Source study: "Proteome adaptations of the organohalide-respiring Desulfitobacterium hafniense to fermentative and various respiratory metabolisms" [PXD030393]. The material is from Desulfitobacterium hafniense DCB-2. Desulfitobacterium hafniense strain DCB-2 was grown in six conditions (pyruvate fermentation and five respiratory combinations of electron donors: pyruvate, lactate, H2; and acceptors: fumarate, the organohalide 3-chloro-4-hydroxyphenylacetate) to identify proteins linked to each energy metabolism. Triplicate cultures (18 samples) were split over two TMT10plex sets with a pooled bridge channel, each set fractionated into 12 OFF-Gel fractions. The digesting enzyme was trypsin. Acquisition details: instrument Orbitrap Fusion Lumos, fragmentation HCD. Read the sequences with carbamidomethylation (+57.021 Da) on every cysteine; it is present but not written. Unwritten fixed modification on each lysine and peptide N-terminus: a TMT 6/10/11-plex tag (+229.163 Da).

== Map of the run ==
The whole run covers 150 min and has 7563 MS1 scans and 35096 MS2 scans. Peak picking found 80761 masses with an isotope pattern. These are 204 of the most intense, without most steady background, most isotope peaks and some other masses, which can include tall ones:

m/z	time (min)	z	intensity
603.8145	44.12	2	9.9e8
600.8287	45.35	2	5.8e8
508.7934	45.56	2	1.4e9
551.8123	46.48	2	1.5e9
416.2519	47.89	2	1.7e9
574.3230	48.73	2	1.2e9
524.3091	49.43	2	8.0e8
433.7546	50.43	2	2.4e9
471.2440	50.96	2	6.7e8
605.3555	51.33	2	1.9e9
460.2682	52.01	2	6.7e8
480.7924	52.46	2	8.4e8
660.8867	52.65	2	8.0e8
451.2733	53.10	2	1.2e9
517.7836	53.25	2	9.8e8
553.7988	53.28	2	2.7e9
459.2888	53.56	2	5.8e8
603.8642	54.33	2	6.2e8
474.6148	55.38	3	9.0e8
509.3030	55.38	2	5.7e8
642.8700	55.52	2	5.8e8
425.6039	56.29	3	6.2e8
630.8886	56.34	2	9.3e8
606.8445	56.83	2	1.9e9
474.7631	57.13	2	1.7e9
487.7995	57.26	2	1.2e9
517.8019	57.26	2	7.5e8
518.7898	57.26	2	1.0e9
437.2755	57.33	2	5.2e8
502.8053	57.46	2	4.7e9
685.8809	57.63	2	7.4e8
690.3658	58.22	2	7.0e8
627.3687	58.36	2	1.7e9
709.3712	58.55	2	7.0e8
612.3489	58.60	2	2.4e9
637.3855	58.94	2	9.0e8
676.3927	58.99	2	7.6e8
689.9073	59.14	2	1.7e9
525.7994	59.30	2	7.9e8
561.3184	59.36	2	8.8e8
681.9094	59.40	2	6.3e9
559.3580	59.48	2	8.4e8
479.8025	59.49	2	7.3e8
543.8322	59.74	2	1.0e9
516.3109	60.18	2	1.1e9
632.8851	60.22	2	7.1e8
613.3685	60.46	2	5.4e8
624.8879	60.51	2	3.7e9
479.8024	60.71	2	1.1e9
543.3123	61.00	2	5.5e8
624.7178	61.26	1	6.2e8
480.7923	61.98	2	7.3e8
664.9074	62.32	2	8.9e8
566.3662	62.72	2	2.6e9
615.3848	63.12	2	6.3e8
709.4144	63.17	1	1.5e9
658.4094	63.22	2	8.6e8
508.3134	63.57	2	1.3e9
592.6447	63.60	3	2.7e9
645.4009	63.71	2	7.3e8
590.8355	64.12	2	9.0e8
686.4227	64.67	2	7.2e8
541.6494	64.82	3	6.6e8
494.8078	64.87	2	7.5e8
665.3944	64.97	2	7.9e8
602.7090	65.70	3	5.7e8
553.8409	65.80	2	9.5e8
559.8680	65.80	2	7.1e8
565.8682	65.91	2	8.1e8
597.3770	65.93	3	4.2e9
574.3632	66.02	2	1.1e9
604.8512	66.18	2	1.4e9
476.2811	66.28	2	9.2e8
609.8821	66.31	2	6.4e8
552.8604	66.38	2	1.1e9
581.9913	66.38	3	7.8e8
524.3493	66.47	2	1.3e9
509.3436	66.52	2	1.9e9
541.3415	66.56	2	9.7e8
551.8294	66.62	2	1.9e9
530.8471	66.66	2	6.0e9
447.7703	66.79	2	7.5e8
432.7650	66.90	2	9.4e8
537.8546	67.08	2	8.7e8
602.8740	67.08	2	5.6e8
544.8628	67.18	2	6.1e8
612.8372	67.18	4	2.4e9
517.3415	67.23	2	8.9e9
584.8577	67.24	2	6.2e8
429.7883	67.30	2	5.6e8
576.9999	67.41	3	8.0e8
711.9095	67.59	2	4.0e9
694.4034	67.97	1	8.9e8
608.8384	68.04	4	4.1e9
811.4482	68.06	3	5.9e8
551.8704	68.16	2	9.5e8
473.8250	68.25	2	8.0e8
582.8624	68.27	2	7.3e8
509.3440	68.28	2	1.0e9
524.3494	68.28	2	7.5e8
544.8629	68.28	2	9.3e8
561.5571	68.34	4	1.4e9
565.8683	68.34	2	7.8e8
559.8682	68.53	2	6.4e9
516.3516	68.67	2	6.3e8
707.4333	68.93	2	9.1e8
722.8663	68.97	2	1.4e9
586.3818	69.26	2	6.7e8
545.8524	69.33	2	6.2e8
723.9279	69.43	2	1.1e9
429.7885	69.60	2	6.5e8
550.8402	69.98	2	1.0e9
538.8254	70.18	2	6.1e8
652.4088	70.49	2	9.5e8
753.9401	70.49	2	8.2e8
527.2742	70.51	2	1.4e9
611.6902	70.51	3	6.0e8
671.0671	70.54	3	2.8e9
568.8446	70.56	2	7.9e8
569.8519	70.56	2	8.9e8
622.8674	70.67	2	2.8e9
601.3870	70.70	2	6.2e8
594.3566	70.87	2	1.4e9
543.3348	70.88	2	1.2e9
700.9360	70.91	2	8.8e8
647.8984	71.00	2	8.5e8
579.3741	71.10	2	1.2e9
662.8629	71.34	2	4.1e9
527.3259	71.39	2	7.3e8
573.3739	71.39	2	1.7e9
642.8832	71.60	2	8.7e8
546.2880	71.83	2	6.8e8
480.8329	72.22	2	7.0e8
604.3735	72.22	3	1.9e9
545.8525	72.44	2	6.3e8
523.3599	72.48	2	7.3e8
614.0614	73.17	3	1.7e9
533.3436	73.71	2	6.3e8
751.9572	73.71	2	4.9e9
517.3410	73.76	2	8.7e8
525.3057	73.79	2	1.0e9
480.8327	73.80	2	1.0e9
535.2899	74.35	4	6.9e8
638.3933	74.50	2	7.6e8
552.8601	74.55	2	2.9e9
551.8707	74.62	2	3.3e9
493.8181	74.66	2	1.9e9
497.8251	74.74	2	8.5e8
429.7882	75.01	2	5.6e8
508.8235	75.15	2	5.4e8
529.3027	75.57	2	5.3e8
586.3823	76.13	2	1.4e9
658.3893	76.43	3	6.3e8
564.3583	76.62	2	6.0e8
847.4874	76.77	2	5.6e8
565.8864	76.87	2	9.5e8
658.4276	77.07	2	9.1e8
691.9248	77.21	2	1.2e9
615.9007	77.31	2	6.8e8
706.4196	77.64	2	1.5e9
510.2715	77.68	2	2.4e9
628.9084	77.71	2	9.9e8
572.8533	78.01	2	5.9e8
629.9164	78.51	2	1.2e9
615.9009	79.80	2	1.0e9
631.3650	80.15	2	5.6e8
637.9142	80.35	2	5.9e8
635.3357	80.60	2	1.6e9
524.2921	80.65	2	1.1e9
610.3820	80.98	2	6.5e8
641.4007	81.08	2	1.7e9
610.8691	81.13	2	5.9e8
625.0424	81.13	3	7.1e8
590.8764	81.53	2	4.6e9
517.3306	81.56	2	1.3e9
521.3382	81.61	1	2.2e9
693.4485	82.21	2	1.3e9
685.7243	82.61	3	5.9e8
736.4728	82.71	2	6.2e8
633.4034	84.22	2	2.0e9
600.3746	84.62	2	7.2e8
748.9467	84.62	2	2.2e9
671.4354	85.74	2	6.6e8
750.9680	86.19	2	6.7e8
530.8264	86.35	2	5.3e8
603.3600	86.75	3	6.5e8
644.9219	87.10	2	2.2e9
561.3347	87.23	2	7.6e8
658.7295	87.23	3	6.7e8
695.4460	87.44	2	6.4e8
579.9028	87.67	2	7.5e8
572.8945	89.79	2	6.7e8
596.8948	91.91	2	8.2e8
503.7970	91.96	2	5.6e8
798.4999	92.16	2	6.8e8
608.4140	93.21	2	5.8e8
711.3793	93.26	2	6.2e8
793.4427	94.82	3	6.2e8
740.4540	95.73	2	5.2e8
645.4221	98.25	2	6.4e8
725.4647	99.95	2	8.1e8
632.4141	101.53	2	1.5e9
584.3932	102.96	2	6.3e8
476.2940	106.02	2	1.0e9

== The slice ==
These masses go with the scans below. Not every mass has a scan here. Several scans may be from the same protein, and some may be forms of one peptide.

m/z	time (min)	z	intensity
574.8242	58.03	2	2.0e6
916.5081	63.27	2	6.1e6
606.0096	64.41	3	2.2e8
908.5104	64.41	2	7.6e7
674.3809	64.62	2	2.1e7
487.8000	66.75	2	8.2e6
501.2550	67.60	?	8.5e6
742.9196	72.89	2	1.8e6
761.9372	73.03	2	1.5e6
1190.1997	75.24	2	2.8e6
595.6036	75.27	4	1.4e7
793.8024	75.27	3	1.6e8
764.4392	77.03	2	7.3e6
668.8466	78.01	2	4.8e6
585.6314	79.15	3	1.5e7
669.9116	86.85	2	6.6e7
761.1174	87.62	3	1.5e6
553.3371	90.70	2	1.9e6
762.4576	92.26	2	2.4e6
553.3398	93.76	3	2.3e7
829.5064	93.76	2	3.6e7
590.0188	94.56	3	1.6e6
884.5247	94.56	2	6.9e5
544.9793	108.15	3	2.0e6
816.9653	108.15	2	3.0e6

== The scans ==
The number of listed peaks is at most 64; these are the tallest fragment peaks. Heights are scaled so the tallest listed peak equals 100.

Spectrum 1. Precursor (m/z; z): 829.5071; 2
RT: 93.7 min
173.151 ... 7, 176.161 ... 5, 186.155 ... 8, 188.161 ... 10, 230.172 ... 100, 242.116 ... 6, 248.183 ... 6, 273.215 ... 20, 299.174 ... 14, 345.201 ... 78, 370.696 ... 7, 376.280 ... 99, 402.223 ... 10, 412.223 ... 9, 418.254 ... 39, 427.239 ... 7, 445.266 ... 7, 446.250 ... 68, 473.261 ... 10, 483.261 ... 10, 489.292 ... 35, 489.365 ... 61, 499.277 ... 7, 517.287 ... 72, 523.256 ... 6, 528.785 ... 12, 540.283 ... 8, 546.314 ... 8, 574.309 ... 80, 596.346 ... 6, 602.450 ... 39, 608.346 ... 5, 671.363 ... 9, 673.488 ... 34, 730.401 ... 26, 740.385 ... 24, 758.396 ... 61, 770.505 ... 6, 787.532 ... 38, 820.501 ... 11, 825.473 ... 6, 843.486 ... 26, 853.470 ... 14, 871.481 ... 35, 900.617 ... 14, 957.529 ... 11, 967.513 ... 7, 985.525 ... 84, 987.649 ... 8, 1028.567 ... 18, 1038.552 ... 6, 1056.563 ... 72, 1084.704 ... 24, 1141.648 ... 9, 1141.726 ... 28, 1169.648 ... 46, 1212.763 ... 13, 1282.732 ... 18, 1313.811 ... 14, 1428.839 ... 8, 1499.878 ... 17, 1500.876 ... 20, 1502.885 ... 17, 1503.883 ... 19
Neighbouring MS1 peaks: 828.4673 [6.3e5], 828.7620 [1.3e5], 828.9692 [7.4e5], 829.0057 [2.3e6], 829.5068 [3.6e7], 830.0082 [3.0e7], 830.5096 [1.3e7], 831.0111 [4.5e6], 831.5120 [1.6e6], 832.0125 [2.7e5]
Leading candidate: DTAGPSLNALIK (confidence 0.99)
Assigned peaks: cleaved tag = 230.17 | int(GPS) = 242.12 | int(LNA) = 299.17 | b1 = 345.20 | y1 = 376.28 | int(PSLN) = 412.22 | a2 = 418.25 | b2 = 446.25 | int(PSLNA) = 483.26 | a3 = 489.29 | y2 = 489.37 | b3-H2O = 499.28 | b3 = 517.29 | a4 = 546.31 | b4 = 574.31 | int(PSLNAL) = 596.35 | y3 = 602.45 | b5 = 671.36 | y4 = 673.49 | a6 = 730.40 | b6-H2O = 740.39 | b6 = 758.40 | y5-NH3 = 770.51 | y5 = 787.53 | p-H2O^2 = 820.50 | a7 = 843.49 | b7-H2O = 853.47 | b7 = 871.48 | y6 = 900.62 | a8 = 957.53 | b8-H2O = 967.51 | b8 = 985.53 | y7 = 987.65 | a9 = 1028.57 | b9-H2O = 1038.55 | b9 = 1056.56 | y8 = 1084.70 | a10 = 1141.65 | y9 = 1141.73 | b10 = 1169.65 | y10 = 1212.76 | b11 = 1282.73 | y11 = 1313.81

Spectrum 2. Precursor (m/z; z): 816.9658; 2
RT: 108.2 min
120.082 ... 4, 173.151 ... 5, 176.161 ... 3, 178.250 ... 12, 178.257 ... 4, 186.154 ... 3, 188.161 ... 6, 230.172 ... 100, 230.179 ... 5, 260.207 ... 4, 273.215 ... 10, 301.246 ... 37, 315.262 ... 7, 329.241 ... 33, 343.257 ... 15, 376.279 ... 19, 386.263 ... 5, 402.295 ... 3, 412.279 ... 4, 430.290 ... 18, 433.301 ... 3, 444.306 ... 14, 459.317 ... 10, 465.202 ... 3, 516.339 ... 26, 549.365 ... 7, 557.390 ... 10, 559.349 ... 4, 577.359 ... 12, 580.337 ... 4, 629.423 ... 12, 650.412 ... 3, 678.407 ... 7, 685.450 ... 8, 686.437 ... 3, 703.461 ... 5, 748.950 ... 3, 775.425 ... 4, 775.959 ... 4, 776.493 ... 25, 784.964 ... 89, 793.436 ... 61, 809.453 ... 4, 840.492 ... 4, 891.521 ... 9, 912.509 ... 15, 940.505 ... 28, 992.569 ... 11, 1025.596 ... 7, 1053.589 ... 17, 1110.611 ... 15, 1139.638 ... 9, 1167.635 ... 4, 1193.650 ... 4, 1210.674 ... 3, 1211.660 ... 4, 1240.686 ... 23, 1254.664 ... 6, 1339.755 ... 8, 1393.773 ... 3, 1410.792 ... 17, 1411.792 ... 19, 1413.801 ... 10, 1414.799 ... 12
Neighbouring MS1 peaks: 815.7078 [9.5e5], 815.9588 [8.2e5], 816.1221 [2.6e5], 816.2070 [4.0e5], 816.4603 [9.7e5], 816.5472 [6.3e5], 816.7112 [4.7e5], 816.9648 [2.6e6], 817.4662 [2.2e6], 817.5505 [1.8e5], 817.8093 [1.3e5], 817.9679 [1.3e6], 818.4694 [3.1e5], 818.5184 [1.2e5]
Leading candidate: VTFTDFLGM(ox)K (confidence 0.99)
Assigned peaks: immonium F = 120.08 | cleaved tag = 230.17 | a1 = 301.25 | b1 = 329.24 | y1 = 376.28 | a2 = 402.30 | b2-H2O = 412.28 | b2 = 430.29 | y2-CH4SO = 459.32 | int(TFTD) = 465.20 | y3-CH4SO = 516.34 | a3 = 549.37 | b3-H2O = 559.35 | b3 = 577.36 | y3 = 580.34 | y4-CH4SO = 629.42 | a4 = 650.41 | b4 = 678.41 | b5-H2O = 775.43 | y5-CH4SO = 776.49 | p-CH4SO^2 = 784.96 | b5 = 793.44 | y5 = 840.49 | y6-CH4SO = 891.52 | a6 = 912.51 | b6 = 940.51 | y7-CH4SO = 992.57 | a7 = 1025.60 | b7 = 1053.59 | b8 = 1110.61 | y8-CH4SO = 1139.64 | b9-CH4SO = 1193.65 | y9-CH4SO = 1240.69

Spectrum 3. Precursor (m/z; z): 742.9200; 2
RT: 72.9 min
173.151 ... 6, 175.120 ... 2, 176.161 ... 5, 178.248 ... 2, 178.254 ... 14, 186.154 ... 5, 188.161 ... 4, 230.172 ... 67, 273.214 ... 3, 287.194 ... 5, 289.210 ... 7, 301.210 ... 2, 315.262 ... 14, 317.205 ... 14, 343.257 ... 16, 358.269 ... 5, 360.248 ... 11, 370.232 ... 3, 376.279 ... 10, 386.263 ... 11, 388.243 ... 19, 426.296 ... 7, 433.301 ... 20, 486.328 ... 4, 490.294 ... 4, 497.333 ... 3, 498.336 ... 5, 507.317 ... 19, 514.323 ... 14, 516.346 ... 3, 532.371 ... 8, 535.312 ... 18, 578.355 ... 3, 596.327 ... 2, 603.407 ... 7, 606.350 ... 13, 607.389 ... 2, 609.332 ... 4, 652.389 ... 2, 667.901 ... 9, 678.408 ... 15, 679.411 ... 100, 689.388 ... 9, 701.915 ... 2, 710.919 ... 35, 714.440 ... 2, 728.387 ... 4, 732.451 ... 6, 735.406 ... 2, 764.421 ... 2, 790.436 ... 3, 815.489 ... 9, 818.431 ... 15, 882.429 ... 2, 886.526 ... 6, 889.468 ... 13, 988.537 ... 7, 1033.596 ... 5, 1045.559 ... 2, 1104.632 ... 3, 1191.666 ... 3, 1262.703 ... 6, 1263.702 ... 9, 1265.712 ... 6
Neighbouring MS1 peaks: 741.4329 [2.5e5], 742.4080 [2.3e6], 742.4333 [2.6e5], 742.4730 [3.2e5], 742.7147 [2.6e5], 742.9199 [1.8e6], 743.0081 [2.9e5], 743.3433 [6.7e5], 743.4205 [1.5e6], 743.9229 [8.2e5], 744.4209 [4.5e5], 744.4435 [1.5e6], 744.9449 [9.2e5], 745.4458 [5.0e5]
Leading candidate: SAFAM(ox)EAVGK (confidence 0.99)
Assigned peaks: cleaved tag = 230.17 | a1 = 289.21 | b1 = 317.21 | y1-H2O = 358.27 | a2 = 360.25 | b2-H2O = 370.23 | y1 = 376.28 | b2 = 388.24 | y2 = 433.30 | a3 = 507.32 | y3 = 532.37 | b3 = 535.31 | a4 = 578.36 | y4 = 603.41 | b4 = 606.35 | b5-CH4SO = 689.39 | p-CH4SO^2 = 710.92 | y5-H2O = 714.44 | y5 = 732.45 | y6-CH4SO = 815.49 | b6-CH4SO = 818.43 | b6 = 882.43 | y7-CH4SO = 886.53 | b7-CH4SO = 889.47 | b8-CH4SO = 988.54 | y8-CH4SO = 1033.60 | b9-CH4SO = 1045.56 | y9-CH4SO = 1104.63

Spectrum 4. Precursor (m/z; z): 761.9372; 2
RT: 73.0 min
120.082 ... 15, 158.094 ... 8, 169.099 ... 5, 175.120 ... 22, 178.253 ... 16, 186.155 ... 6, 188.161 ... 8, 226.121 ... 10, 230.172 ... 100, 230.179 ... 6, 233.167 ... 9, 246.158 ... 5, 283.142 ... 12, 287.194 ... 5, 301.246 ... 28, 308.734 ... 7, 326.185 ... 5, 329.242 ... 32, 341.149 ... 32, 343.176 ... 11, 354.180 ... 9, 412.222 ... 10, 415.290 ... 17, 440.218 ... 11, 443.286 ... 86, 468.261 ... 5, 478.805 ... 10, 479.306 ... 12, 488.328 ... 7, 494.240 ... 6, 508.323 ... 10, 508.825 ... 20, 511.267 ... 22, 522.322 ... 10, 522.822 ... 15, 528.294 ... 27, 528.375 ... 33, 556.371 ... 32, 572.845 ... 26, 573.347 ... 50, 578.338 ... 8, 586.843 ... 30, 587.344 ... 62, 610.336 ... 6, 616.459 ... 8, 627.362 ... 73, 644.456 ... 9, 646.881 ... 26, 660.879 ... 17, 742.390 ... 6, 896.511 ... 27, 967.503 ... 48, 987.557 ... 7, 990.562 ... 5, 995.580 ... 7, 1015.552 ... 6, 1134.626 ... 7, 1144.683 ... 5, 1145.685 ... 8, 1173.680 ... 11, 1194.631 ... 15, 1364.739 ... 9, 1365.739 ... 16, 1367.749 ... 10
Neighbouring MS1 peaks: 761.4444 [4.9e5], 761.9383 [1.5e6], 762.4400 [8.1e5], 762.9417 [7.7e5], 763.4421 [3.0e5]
Leading candidate: VNIPQDVPANAR (confidence 0.99)
Assigned peaks: y1-NH3 = 158.09 | int(PA) = 169.10 | y1 = 175.12 | int(PQ) = 226.12 | cleaved tag = 230.17 | y2 = 246.16 | int(PAN) = 283.14 | a1 = 301.25 | b1 = 329.24 | int(PQD) = 341.15 | y3-NH3 = 343.18 | int(PANA) = 354.18 | a2 = 415.29 | int(PQDV) = 440.22 | b2 = 443.29 | y5-NH3 = 511.27 | y5 = 528.29 | a3 = 528.38 | b3 = 556.37 | y6-NH3 = 610.34 | y6 = 627.36 | y7 = 742.39 | b6 = 896.51 | y9 = 967.50 | b7 = 995.58 | y11 = 1194.63

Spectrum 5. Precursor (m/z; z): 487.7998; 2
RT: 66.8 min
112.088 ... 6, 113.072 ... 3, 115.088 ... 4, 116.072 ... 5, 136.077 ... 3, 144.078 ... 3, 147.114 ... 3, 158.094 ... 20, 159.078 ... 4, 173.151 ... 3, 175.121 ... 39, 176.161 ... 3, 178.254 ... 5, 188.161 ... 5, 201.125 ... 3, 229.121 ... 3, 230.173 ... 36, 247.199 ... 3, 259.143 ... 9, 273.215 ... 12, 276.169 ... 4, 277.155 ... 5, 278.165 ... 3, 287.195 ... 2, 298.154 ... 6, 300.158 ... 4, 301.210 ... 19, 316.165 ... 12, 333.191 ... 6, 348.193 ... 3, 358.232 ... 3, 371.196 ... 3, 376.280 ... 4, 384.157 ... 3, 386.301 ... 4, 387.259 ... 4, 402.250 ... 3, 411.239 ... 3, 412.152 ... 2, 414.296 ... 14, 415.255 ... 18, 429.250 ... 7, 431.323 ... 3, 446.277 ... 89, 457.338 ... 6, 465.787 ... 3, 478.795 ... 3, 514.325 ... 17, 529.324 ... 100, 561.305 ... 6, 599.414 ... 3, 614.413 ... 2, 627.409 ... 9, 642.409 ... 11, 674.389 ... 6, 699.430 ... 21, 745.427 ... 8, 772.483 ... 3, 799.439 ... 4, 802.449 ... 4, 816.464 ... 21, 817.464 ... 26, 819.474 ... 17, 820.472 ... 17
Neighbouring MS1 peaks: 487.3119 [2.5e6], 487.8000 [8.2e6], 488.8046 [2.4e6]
Leading candidate: ALDIGTR (confidence 0.99)
Assigned peaks: immonium R-NH3 = 112.09 | y1-NH3 = 158.09 | int(GT) = 159.08 | y1 = 175.12 | int(LD-CO) = 201.13 | int(LD) = 229.12 | cleaved tag = 230.17 | y2-NH3 = 259.14 | a1 = 273.22 | y2 = 276.17 | b1 = 301.21 | y3-NH3 = 316.17 | y3 = 333.19 | a2 = 386.30 | b2 = 414.30 | y4-NH3 = 429.25 | y4 = 446.28 | p-H2O^2 = 478.80 | b3 = 529.32 | y5 = 561.31 | a4 = 614.41 | b4 = 642.41 | y6 = 674.39 | b5 = 699.43

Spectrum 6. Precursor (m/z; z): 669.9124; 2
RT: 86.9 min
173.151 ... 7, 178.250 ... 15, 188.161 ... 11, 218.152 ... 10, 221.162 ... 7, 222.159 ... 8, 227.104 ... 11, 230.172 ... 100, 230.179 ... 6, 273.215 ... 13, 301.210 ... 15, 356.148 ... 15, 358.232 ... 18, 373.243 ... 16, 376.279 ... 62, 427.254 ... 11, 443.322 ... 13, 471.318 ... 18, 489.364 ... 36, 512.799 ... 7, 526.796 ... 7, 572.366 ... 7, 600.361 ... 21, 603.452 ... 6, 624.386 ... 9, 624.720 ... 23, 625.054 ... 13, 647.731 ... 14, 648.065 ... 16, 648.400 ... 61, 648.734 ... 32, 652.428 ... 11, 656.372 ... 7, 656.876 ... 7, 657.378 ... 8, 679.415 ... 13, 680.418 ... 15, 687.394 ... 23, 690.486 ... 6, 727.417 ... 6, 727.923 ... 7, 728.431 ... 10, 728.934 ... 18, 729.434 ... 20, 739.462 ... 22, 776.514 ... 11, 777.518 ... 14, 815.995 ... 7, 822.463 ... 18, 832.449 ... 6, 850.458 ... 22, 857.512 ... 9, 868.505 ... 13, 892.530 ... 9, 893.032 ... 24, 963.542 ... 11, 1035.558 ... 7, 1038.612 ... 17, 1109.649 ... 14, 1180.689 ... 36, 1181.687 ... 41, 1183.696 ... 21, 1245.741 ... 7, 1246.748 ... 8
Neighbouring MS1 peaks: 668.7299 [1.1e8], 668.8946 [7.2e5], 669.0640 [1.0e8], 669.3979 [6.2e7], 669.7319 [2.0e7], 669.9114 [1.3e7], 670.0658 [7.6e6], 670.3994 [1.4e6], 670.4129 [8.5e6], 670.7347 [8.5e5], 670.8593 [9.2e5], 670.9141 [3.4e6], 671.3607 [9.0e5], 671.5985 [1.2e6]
Leading candidate: AGLESYLK (confidence 0.99)
Assigned peaks: cleaved tag = 230.17 | a1 = 273.22 | b1 = 301.21 | b2 = 358.23 | y1 = 376.28 | a3 = 443.32 | b3 = 471.32 | y2 = 489.36 | a4 = 572.37 | b4 = 600.36 | y3 = 652.43 | b5 = 687.39 | y4 = 739.46 | a6 = 822.46 | b6-H2O = 832.45 | b6 = 850.46 | y5 = 868.51 | b7 = 963.54 | y7 = 1038.61

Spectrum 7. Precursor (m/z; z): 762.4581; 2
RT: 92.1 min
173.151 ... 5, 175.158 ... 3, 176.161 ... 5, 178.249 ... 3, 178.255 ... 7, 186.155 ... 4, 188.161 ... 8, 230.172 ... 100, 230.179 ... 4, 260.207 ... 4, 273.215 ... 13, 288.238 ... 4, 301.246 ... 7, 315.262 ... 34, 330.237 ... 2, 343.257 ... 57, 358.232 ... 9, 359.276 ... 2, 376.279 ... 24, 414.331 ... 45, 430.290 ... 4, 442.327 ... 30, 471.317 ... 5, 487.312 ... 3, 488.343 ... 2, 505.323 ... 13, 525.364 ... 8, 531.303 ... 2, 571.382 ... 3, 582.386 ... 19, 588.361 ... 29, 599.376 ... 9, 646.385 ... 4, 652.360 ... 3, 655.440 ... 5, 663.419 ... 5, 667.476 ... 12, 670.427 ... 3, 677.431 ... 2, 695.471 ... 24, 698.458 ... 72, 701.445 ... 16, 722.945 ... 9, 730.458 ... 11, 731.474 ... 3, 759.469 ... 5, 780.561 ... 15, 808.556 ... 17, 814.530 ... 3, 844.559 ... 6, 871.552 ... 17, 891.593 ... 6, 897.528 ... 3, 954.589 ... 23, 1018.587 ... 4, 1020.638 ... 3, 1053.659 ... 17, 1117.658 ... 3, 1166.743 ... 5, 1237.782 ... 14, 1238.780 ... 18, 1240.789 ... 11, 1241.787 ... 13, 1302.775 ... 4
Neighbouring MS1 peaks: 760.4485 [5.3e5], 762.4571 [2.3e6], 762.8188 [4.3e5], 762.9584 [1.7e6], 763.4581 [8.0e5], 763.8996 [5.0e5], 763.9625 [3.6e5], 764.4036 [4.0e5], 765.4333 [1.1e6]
Leading candidate: LVM(ox)GLIM(ox)EK (confidence 0.99)
Assigned peaks: cleaved tag = 230.17 | a1 = 315.26 | b1 = 343.26 | y1 = 376.28 | a2 = 414.33 | b2 = 442.33 | y2-H2O = 487.31 | y2 = 505.32 | b3-CH4SO = 525.36 | b4-CH4SO = 582.39 | y3-CH4SO = 588.36 | b4 = 646.39 | y3 = 652.36 | b5-CH4SO = 695.47 | y4-CH4SO = 701.45 | p-CH4SO^2 = 730.46 | a5 = 731.47 | b5 = 759.47 | b6-CH4SO = 808.56 | y5-CH4SO = 814.53 | y6-CH4SO = 871.55 | y7-CH4SO = 1018.59 | y8-CH4SO = 1117.66

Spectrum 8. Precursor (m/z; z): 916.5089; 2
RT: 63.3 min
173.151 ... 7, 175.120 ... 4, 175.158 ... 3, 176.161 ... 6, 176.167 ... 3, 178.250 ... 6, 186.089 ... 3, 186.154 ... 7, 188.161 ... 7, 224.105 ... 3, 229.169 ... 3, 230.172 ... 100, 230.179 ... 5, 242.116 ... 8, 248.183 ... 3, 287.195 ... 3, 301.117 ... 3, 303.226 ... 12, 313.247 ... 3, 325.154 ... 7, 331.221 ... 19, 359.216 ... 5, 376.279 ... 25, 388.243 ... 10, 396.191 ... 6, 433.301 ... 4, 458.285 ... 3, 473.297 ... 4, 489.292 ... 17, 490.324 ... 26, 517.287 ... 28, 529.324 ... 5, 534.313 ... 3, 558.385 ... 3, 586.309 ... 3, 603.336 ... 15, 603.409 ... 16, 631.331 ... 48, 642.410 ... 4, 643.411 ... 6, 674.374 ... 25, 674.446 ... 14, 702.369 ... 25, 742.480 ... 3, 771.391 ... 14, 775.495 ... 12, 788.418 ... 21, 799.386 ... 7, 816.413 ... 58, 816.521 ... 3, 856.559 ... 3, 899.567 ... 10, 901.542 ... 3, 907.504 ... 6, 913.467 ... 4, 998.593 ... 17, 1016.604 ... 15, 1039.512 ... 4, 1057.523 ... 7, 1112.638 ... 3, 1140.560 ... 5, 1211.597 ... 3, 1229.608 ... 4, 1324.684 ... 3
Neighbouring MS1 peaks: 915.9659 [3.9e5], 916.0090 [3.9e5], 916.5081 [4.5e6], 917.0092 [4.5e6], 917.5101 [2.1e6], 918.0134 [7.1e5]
Leading candidate: TGENANP(ox)QTALNK (confidence 0.45)
Assigned peaks: int(NA) = 186.09 | cleaved tag = 230.17 | int(P(ox)Q) = 242.12 | int(GEN) = 301.12 | a1 = 303.23 | b1 = 331.22 | y1 = 376.28 | b2 = 388.24 | y2-NH3 = 473.30 | a3 = 489.29 | y2 = 490.32 | b3 = 517.29 | a4 = 603.34 | y3 = 603.41 | b4 = 631.33 | a5 = 674.37 | y4 = 674.45 | b5 = 702.37 | y5 = 775.50 | a6 = 788.42 | b6-NH3 = 799.39 | b6 = 816.41 | p-H2O^2 = 907.50 | y7-H2O = 998.59 | y7 = 1016.60 | b8-H2O = 1039.51 | b8 = 1057.52 | y8-H2O = 1112.64 | b9-H2O = 1140.56 | b10-H2O = 1211.60 | b10 = 1229.61 | b11-H2O = 1324.68

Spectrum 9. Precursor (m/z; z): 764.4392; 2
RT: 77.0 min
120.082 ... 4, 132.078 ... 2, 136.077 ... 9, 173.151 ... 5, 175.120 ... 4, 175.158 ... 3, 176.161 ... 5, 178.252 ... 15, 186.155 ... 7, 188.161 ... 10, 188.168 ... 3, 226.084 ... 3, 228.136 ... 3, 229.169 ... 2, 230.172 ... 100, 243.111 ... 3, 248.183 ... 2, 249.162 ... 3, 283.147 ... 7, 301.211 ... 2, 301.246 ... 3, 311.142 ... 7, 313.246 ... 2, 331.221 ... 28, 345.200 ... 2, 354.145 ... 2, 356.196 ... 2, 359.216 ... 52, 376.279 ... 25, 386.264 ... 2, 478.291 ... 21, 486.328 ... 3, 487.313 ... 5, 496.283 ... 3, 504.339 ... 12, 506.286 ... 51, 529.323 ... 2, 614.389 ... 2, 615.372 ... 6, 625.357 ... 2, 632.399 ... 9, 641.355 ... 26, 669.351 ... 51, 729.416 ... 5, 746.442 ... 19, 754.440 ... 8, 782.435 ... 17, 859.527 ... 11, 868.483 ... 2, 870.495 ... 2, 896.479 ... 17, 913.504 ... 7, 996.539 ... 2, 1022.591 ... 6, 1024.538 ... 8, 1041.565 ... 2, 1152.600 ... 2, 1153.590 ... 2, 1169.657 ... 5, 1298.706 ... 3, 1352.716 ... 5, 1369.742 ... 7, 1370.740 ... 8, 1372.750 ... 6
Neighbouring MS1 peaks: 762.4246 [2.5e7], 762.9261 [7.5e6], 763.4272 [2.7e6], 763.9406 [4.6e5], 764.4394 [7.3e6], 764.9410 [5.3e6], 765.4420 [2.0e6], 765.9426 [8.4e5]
Leading candidate: EFYINQQK (confidence 0.99)
Assigned peaks: immonium F = 120.08 | immonium Y = 136.08 | int(IN) = 228.14 | cleaved tag = 230.17 | int(NQ) = 243.11 | int(FY-CO) = 283.15 | int(FY) = 311.14 | a1 = 331.22 | int(INQ) = 356.20 | b1 = 359.22 | y1 = 376.28 | a2 = 478.29 | y2-H2O = 486.33 | y2-NH3 = 487.31 | y2 = 504.34 | b2 = 506.29 | y3-H2O = 614.39 | y3-NH3 = 615.37 | y3 = 632.40 | a3 = 641.36 | b3 = 669.35 | y4-NH3 = 729.42 | y4 = 746.44 | a4 = 754.44 | b4 = 782.44 | y5 = 859.53 | a5 = 868.48 | b5 = 896.48 | a6 = 996.54 | y6 = 1022.59 | b6 = 1024.54 | b7 = 1152.60 | y7 = 1169.66

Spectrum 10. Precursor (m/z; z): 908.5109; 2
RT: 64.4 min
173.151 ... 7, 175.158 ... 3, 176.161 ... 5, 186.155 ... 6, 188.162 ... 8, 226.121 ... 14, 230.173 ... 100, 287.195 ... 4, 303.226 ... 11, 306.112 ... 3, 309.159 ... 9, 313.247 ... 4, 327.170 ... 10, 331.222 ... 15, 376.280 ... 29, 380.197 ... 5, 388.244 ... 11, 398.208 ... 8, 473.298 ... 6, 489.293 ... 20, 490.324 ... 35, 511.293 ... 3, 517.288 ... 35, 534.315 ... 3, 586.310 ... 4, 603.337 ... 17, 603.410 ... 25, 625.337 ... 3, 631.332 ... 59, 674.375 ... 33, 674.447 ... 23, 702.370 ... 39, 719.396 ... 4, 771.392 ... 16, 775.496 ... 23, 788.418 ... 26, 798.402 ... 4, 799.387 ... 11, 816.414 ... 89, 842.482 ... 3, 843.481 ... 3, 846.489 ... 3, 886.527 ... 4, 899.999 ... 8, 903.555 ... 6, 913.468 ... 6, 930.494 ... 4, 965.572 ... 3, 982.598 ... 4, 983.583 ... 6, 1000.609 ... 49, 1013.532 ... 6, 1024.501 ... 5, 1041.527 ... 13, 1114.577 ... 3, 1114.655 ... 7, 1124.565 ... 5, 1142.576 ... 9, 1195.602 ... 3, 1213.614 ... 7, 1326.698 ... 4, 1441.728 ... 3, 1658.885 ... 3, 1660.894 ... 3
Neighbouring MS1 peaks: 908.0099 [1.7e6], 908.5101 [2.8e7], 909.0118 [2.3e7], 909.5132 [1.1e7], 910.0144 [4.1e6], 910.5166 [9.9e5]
Leading candidate: TGENANPQTALNK (confidence 0.99)
Assigned peaks: int(PQ) = 226.12 | cleaved tag = 230.17 | a1 = 303.23 | int(PQT-H2O) = 309.16 | int(PQT) = 327.17 | b1 = 331.22 | y1 = 376.28 | b2 = 388.24 | int(PQTA) = 398.21 | y2-NH3 = 473.30 | a3 = 489.29 | y2 = 490.32 | int(PQTAL) = 511.29 | b3 = 517.29 | a4 = 603.34 | y3 = 603.41 | int(PQTALN) = 625.34 | b4 = 631.33 | a5 = 674.38 | y4 = 674.45 | b5 = 702.37 | y5 = 775.50 | a6 = 788.42 | b6-H2O = 798.40 | b6-NH3 = 799.39 | b6 = 816.41 | y6-NH3 = 886.53 | p-NH3^2 = 900.00 | y6 = 903.56 | b7 = 913.47 | y7-H2O = 982.60 | y7-NH3 = 983.58 | y7 = 1000.61 | a8 = 1013.53 | b8-NH3 = 1024.50 | b8 = 1041.53 | a9 = 1114.58 | y8 = 1114.66 | b9-H2O = 1124.57 | b9 = 1142.58 | b10-H2O = 1195.60 | b10 = 1213.61 | b11 = 1326.70

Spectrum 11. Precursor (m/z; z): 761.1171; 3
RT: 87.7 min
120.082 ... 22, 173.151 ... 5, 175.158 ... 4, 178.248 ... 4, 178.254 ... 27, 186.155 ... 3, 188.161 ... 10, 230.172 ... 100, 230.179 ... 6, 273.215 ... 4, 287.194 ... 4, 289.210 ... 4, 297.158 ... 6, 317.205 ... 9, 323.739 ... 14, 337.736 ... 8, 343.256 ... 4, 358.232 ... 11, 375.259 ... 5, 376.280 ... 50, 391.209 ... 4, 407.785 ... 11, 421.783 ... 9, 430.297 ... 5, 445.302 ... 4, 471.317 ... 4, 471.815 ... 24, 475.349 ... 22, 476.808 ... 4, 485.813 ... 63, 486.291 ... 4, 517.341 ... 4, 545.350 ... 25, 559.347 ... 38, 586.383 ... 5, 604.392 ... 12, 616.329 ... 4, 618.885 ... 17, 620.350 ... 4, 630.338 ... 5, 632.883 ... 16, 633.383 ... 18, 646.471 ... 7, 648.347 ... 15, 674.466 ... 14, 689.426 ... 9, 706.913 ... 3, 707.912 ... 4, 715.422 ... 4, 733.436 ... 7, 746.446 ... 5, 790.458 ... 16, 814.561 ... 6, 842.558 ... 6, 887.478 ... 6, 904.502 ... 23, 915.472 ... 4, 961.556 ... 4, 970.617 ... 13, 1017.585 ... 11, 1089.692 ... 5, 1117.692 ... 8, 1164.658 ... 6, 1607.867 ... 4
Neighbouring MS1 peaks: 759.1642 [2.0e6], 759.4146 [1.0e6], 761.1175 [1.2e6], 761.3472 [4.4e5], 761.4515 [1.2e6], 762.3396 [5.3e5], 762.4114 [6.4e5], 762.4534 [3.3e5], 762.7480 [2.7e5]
Leading candidate: SKPAQFFLNGEEVK (confidence 0.99)
Assigned peaks: immonium F = 120.08 | cleaved tag = 230.17 | a1 = 289.21 | int(PAQ) = 297.16 | b1 = 317.21 | b2^2 = 337.74 | y1 = 376.28 | b4^2 = 421.78 | y2 = 475.35 | b5-H2O^2 = 476.81 | b5^2 = 485.81 | b6^2 = 559.35 | y3-H2O = 586.38 | y3 = 604.39 | b7^2 = 632.88 | b7^2 M+1 = 633.38 | a2 = 646.47 | b2 = 674.47 | b8^2 = 689.43 | y4-H2O = 715.42 | y4 = 733.44 | b9^2 = 746.45 | y5 = 790.46 | a4 = 814.56 | b4 = 842.56 | y6-NH3 = 887.48 | y6 = 904.50 | b5 = 970.62 | y7 = 1017.59 | a6 = 1089.69 | b6 = 1117.69 | y8 = 1164.66 | y12 = 1607.87

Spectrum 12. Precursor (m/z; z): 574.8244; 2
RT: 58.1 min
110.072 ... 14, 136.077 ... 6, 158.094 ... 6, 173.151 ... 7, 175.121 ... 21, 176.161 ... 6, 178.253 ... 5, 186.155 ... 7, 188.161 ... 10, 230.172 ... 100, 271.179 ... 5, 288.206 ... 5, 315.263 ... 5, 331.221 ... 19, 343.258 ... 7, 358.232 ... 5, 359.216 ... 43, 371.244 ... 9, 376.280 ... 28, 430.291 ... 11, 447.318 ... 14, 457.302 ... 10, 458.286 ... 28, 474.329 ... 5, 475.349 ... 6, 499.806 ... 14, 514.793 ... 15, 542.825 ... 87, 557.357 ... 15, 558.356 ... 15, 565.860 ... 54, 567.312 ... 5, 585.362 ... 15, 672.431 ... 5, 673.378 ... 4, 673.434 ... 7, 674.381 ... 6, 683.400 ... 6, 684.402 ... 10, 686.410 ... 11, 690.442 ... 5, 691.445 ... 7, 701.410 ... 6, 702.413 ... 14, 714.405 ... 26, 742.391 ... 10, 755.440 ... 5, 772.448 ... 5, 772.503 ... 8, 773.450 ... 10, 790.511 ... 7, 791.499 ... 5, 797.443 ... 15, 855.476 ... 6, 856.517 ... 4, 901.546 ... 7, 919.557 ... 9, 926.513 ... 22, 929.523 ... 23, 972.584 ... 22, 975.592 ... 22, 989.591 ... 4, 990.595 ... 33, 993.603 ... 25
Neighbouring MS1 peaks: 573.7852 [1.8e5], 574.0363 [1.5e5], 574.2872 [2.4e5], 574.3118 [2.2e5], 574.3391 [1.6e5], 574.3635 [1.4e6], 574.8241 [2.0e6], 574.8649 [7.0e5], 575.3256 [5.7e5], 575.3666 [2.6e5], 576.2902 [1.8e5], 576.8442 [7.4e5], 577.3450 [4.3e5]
Leading candidate: LNQEM(ox)IR (confidence 0.90)
Assigned peaks: y1-NH3 = 158.09 | y1 = 175.12 | cleaved tag = 230.17 | y2-NH3 = 271.18 | y2 = 288.21 | a1 = 315.26 | b1 = 343.26 | y3-CH4SO = 371.24 | b2 = 457.30 | p-CH4SO^2 = 542.83 | b3 = 585.36 | a4 = 686.41 | b4 = 714.41 | y6-CH4SO = 742.39 | b5-CH4SO = 797.44

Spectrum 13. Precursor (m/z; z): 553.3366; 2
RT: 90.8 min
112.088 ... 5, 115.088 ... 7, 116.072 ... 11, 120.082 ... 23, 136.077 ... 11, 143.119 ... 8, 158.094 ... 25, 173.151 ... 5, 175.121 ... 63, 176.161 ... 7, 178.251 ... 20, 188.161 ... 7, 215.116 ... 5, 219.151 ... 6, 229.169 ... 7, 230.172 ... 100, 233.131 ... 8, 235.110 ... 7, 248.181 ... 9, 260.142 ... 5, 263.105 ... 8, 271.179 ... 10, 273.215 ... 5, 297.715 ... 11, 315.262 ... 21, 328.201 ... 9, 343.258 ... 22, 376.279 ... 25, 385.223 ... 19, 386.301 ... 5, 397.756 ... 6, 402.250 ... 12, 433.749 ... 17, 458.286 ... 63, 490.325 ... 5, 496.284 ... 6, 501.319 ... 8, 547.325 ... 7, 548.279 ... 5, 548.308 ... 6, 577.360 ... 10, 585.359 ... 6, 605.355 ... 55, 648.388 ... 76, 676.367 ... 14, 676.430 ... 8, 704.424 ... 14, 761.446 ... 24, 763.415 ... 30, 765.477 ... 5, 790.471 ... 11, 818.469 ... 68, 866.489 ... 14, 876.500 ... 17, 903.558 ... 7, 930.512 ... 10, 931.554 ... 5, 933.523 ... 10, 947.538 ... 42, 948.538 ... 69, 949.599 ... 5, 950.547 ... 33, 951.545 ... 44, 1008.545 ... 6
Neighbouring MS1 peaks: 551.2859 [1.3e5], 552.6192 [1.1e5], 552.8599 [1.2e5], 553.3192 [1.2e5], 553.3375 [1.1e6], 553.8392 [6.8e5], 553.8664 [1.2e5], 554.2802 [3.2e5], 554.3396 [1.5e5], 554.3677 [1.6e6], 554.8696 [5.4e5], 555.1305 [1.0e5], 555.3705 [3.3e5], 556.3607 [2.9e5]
Leading candidate: IDFVGGIR (confidence 0.99)
Assigned peaks: immonium R-NH3 = 112.09 | immonium F = 120.08 | y1-NH3 = 158.09 | y1 = 175.12 | cleaved tag = 230.17 | int(DF-CO) = 235.11 | int(DF) = 263.11 | y2-NH3 = 271.18 | a1 = 315.26 | y3-NH3 = 328.20 | b1 = 343.26 | y4-NH3 = 385.22 | y4 = 402.25 | b2 = 458.29 | y5 = 501.32 | a3 = 577.36 | b3 = 605.36 | y6 = 648.39 | a4 = 676.43 | b4 = 704.42 | b5 = 761.45 | y7 = 763.42 | a6 = 790.47 | b6 = 818.47 | a7 = 903.56 | b7 = 931.55

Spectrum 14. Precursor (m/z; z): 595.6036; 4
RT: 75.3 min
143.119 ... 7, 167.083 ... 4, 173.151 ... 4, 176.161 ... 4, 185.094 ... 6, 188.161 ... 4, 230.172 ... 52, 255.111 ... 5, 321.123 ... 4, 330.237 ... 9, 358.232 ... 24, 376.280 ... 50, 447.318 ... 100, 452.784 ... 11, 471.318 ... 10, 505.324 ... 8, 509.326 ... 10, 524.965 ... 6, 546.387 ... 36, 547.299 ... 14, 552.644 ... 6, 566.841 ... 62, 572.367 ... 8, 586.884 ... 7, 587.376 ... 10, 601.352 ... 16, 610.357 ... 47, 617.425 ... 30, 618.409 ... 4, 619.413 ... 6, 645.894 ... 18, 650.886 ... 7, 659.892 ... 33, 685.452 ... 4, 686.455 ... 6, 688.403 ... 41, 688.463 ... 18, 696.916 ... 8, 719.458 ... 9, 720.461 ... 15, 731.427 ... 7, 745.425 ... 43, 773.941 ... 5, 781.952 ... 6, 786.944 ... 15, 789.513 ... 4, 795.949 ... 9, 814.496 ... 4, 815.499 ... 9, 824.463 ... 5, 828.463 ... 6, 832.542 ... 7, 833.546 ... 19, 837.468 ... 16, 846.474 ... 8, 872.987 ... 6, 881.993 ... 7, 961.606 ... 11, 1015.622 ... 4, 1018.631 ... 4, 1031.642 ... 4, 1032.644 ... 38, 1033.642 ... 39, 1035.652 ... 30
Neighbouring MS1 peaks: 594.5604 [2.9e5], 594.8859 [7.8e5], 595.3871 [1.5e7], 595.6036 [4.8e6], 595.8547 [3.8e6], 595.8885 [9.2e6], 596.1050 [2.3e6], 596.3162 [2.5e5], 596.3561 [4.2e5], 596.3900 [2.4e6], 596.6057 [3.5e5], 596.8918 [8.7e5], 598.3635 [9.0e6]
Leading candidate: TTDKLDSVGNTTAAVAK (confidence 0.99)
Assigned peaks: cleaved tag = 230.17 | y1 = 376.28 | y2 = 447.32 | b4^2 = 452.78 | b5^2 = 509.33 | y3 = 546.39 | b3 = 547.30 | b6^2 = 566.84 | b7-H2O^2 = 601.35 | b7^2 = 610.36 | y4 = 617.43 | b8-H2O^2 = 650.89 | b8^2 = 659.89 | b9^2 = 688.40 | y5 = 688.46 | b10^2 = 745.43 | b11-H2O^2 = 786.94 | y6 = 789.51 | b11^2 = 795.95 | b12-H2O^2 = 837.47 | b12^2 = 846.47 | b13-H2O^2 = 872.99 | b13^2 = 881.99

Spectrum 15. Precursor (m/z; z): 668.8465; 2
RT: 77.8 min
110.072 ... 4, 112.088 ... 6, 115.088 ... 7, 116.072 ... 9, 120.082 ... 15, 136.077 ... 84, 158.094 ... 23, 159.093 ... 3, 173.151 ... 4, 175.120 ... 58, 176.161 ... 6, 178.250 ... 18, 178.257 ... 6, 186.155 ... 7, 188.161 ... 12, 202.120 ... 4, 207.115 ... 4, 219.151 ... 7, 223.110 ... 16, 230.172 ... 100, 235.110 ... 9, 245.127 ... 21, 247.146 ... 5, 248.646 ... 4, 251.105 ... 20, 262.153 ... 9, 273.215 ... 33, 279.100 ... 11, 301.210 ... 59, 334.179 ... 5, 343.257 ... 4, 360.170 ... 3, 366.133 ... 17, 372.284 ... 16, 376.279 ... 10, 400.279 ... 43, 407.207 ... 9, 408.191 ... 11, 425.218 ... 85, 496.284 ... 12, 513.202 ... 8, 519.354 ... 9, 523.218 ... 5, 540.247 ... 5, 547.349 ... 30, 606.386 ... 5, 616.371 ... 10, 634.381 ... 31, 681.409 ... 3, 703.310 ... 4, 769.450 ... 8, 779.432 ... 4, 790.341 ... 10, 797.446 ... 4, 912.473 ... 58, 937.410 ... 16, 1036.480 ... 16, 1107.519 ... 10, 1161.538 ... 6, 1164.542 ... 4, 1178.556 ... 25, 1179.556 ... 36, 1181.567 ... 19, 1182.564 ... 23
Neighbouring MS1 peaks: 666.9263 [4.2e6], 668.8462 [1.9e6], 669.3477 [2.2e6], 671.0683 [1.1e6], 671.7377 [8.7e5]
Leading candidate: AVFSYDYSR (confidence 0.99)
Assigned peaks: immonium R-NH3 = 112.09 | immonium F = 120.08 | immonium Y = 136.08 | y1-NH3 = 158.09 | y1 = 175.12 | int(FS-CO) = 207.12 | int(VF-CO) = 219.15 | int(SY-CO) = 223.11 | cleaved tag = 230.17 | int(FS) = 235.11 | y2-NH3 = 245.13 | int(VF) = 247.15 | int(SY) = 251.11 | y2 = 262.15 | a1 = 273.22 | int(YD) = 279.10 | b1 = 301.21 | int(VFS) = 334.18 | int(SYD) = 366.13 | a2 = 372.28 | b2 = 400.28 | y3-H2O = 407.21 | y3-NH3 = 408.19 | y3 = 425.22 | int(FSYD) = 513.20 | a3 = 519.35 | y4-NH3 = 523.22 | y4 = 540.25 | b3 = 547.35 | a4 = 606.39 | b4-H2O = 616.37 | b4 = 634.38 | y5 = 703.31 | a5 = 769.45 | b5-H2O = 779.43 | y6 = 790.34 | b5 = 797.45 | b6 = 912.47 | y7 = 937.41 | y8 = 1036.48

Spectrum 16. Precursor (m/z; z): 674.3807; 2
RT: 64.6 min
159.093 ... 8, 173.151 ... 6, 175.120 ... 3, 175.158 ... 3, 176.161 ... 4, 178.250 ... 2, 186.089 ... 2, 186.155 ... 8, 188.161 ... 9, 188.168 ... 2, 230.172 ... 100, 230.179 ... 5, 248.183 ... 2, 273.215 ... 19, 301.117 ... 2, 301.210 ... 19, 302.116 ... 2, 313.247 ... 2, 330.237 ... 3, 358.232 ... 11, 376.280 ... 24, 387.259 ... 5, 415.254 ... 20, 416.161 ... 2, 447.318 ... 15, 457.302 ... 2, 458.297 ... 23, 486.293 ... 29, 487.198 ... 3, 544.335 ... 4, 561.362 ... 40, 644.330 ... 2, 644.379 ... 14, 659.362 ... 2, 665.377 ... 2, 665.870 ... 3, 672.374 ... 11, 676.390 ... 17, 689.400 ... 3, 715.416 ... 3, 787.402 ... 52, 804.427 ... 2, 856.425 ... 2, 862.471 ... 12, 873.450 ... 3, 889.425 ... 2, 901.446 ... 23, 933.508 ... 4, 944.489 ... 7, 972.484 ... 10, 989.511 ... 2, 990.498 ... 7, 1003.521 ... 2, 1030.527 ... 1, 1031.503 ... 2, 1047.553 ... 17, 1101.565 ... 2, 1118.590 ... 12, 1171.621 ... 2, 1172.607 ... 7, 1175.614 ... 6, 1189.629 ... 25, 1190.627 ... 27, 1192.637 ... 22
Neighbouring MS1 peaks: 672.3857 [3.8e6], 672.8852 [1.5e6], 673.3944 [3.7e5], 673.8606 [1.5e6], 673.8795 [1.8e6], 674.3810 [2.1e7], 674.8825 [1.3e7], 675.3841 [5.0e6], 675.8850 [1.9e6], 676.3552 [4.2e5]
Leading candidate: AGGAWDNAK (confidence 0.99)
Assigned peaks: immonium W = 159.09 | int(NA) = 186.09 | cleaved tag = 230.17 | a1 = 273.22 | int(DNA) = 301.12 | b1 = 301.21 | int(WD) = 302.12 | a2 = 330.24 | b2 = 358.23 | y1 = 376.28 | a3 = 387.26 | b3 = 415.25 | int(WDN) = 416.16 | y2 = 447.32 | a4 = 458.30 | b4 = 486.29 | int(AWDN) = 487.20 | y3-NH3 = 544.34 | y3 = 561.36 | a5 = 644.38 | y4-NH3 = 659.36 | p-H2O^2 = 665.38 | p-NH3^2 = 665.87 | b5 = 672.37 | y4 = 676.39 | b6 = 787.40 | y5 = 862.47 | a7 = 873.45 | b7 = 901.45 | y6 = 933.51 | a8 = 944.49 | b8 = 972.48 | y8-NH3 = 1030.53 | y8 = 1047.55

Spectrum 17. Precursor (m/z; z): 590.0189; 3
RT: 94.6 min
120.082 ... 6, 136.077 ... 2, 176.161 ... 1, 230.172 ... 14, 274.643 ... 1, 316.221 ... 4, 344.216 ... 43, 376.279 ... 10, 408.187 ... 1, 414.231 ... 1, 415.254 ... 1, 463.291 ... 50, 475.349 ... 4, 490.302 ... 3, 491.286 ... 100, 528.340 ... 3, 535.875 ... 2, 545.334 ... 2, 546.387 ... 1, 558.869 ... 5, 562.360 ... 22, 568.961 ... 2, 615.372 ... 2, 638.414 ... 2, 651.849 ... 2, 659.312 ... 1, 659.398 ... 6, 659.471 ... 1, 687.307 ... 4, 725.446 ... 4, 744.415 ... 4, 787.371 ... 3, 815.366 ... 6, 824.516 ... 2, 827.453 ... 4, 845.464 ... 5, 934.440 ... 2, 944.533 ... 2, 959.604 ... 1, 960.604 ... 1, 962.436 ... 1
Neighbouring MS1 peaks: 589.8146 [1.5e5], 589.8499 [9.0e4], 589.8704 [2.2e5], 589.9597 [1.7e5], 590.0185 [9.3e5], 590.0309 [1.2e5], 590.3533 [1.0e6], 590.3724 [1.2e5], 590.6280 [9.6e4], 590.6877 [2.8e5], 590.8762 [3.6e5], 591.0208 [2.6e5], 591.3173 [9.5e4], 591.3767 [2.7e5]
Leading candidate: ANLSETVVSYVK (confidence 0.90)
Assigned peaks: immonium Y = 136.08 | cleaved tag = 230.17 | y1 = 376.28 | b2 = 415.25 | y2 = 475.35 | b3 = 528.34 | b4 = 615.37 | y3 = 638.41 | y4 = 725.45 | b5 = 744.42 | y5 = 824.52 | b6-H2O = 827.45 | b6 = 845.46 | b7 = 944.53

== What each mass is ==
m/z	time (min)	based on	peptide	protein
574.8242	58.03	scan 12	LNQEM(ox)IR	Transcriptional regulator, GntR family (B8FP89)
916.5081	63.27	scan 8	TGENANP(ox)QTALNK (only a guess)	hppA, if the peptide is right
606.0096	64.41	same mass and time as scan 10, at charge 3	TGENANPQTALNK	hppA
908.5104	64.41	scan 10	TGENANPQTALNK	hppA
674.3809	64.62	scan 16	AGGAWDNAK	hppA
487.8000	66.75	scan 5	ALDIGTR	Cell division protein (B8FYU4)
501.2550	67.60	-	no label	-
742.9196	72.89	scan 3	SAFAM(ox)EAVGK	hppA
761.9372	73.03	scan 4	VNIPQDVPANAR	Cell division protein (B8FYU4)
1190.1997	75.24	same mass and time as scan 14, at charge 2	TTDKLDSVGNTTAAVAK	hppA
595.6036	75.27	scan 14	TTDKLDSVGNTTAAVAK	hppA
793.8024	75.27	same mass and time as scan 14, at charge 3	TTDKLDSVGNTTAAVAK	hppA
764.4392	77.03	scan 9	EFYINQQK	Cell division protein (B8FYU4)
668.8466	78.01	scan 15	AVFSYDYSR	Transcriptional regulator, GntR family (B8FRU3)
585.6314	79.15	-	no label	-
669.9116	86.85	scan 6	AGLESYLK	Transcriptional regulator, GntR family (B8FRU3)
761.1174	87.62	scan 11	SKPAQFFLNGEEVK	Cell division protein (B8FYU4)
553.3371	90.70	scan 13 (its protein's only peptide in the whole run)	IDFVGGIR	DUF1015 domain-containing protein (B8FWT0) (rests on one peptide)
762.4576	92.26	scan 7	LVM(ox)GLIM(ox)EK	Cell division protein (B8FYU4)
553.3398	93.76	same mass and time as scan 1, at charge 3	DTAGPSLNALIK	hppA
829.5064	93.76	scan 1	DTAGPSLNALIK	hppA
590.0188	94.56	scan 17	ANLSETVVSYVK	Transcriptional regulator, GntR family (B8FP89)
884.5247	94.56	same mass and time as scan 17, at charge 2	ANLSETVVSYVK	Transcriptional regulator, GntR family (B8FP89)
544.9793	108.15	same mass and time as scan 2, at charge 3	VTFTDFLGM(ox)K	Cell division protein (B8FYU4)
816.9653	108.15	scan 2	VTFTDFLGM(ox)K	Cell division protein (B8FYU4)

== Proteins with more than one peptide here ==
- Scans 1, 3, 10, 14 and 16: 5 peptides of Putative K(+)-stimulated pyrophosphate-energized sodium pump (hppA, B8FXV7). These scans cover residues 275-287, 446-462, 511-520, 607-615 and 646-657 of its 671 residues. Scan 8 may belong here too.
- Scans 2, 4, 5, 7, 9 and 11: 6 peptides of Cell division protein (Dhaf_2994, B8FYU4). These scans cover residues 6-21, 270-279, 442-455, 566-573 and 660-671 of its 704 residues.
- Scans 6 and 15: 2 peptides of Transcriptional regulator, GntR family (Dhaf_2044, B8FRU3). These scans cover residues 168-176 and 209-216 of its 221 residues.
- Scans 12 and 17: 2 peptides of Transcriptional regulator, GntR family (Dhaf_1564, B8FP89). These scans cover residues 18-29 and 125-131 of its 238 residues.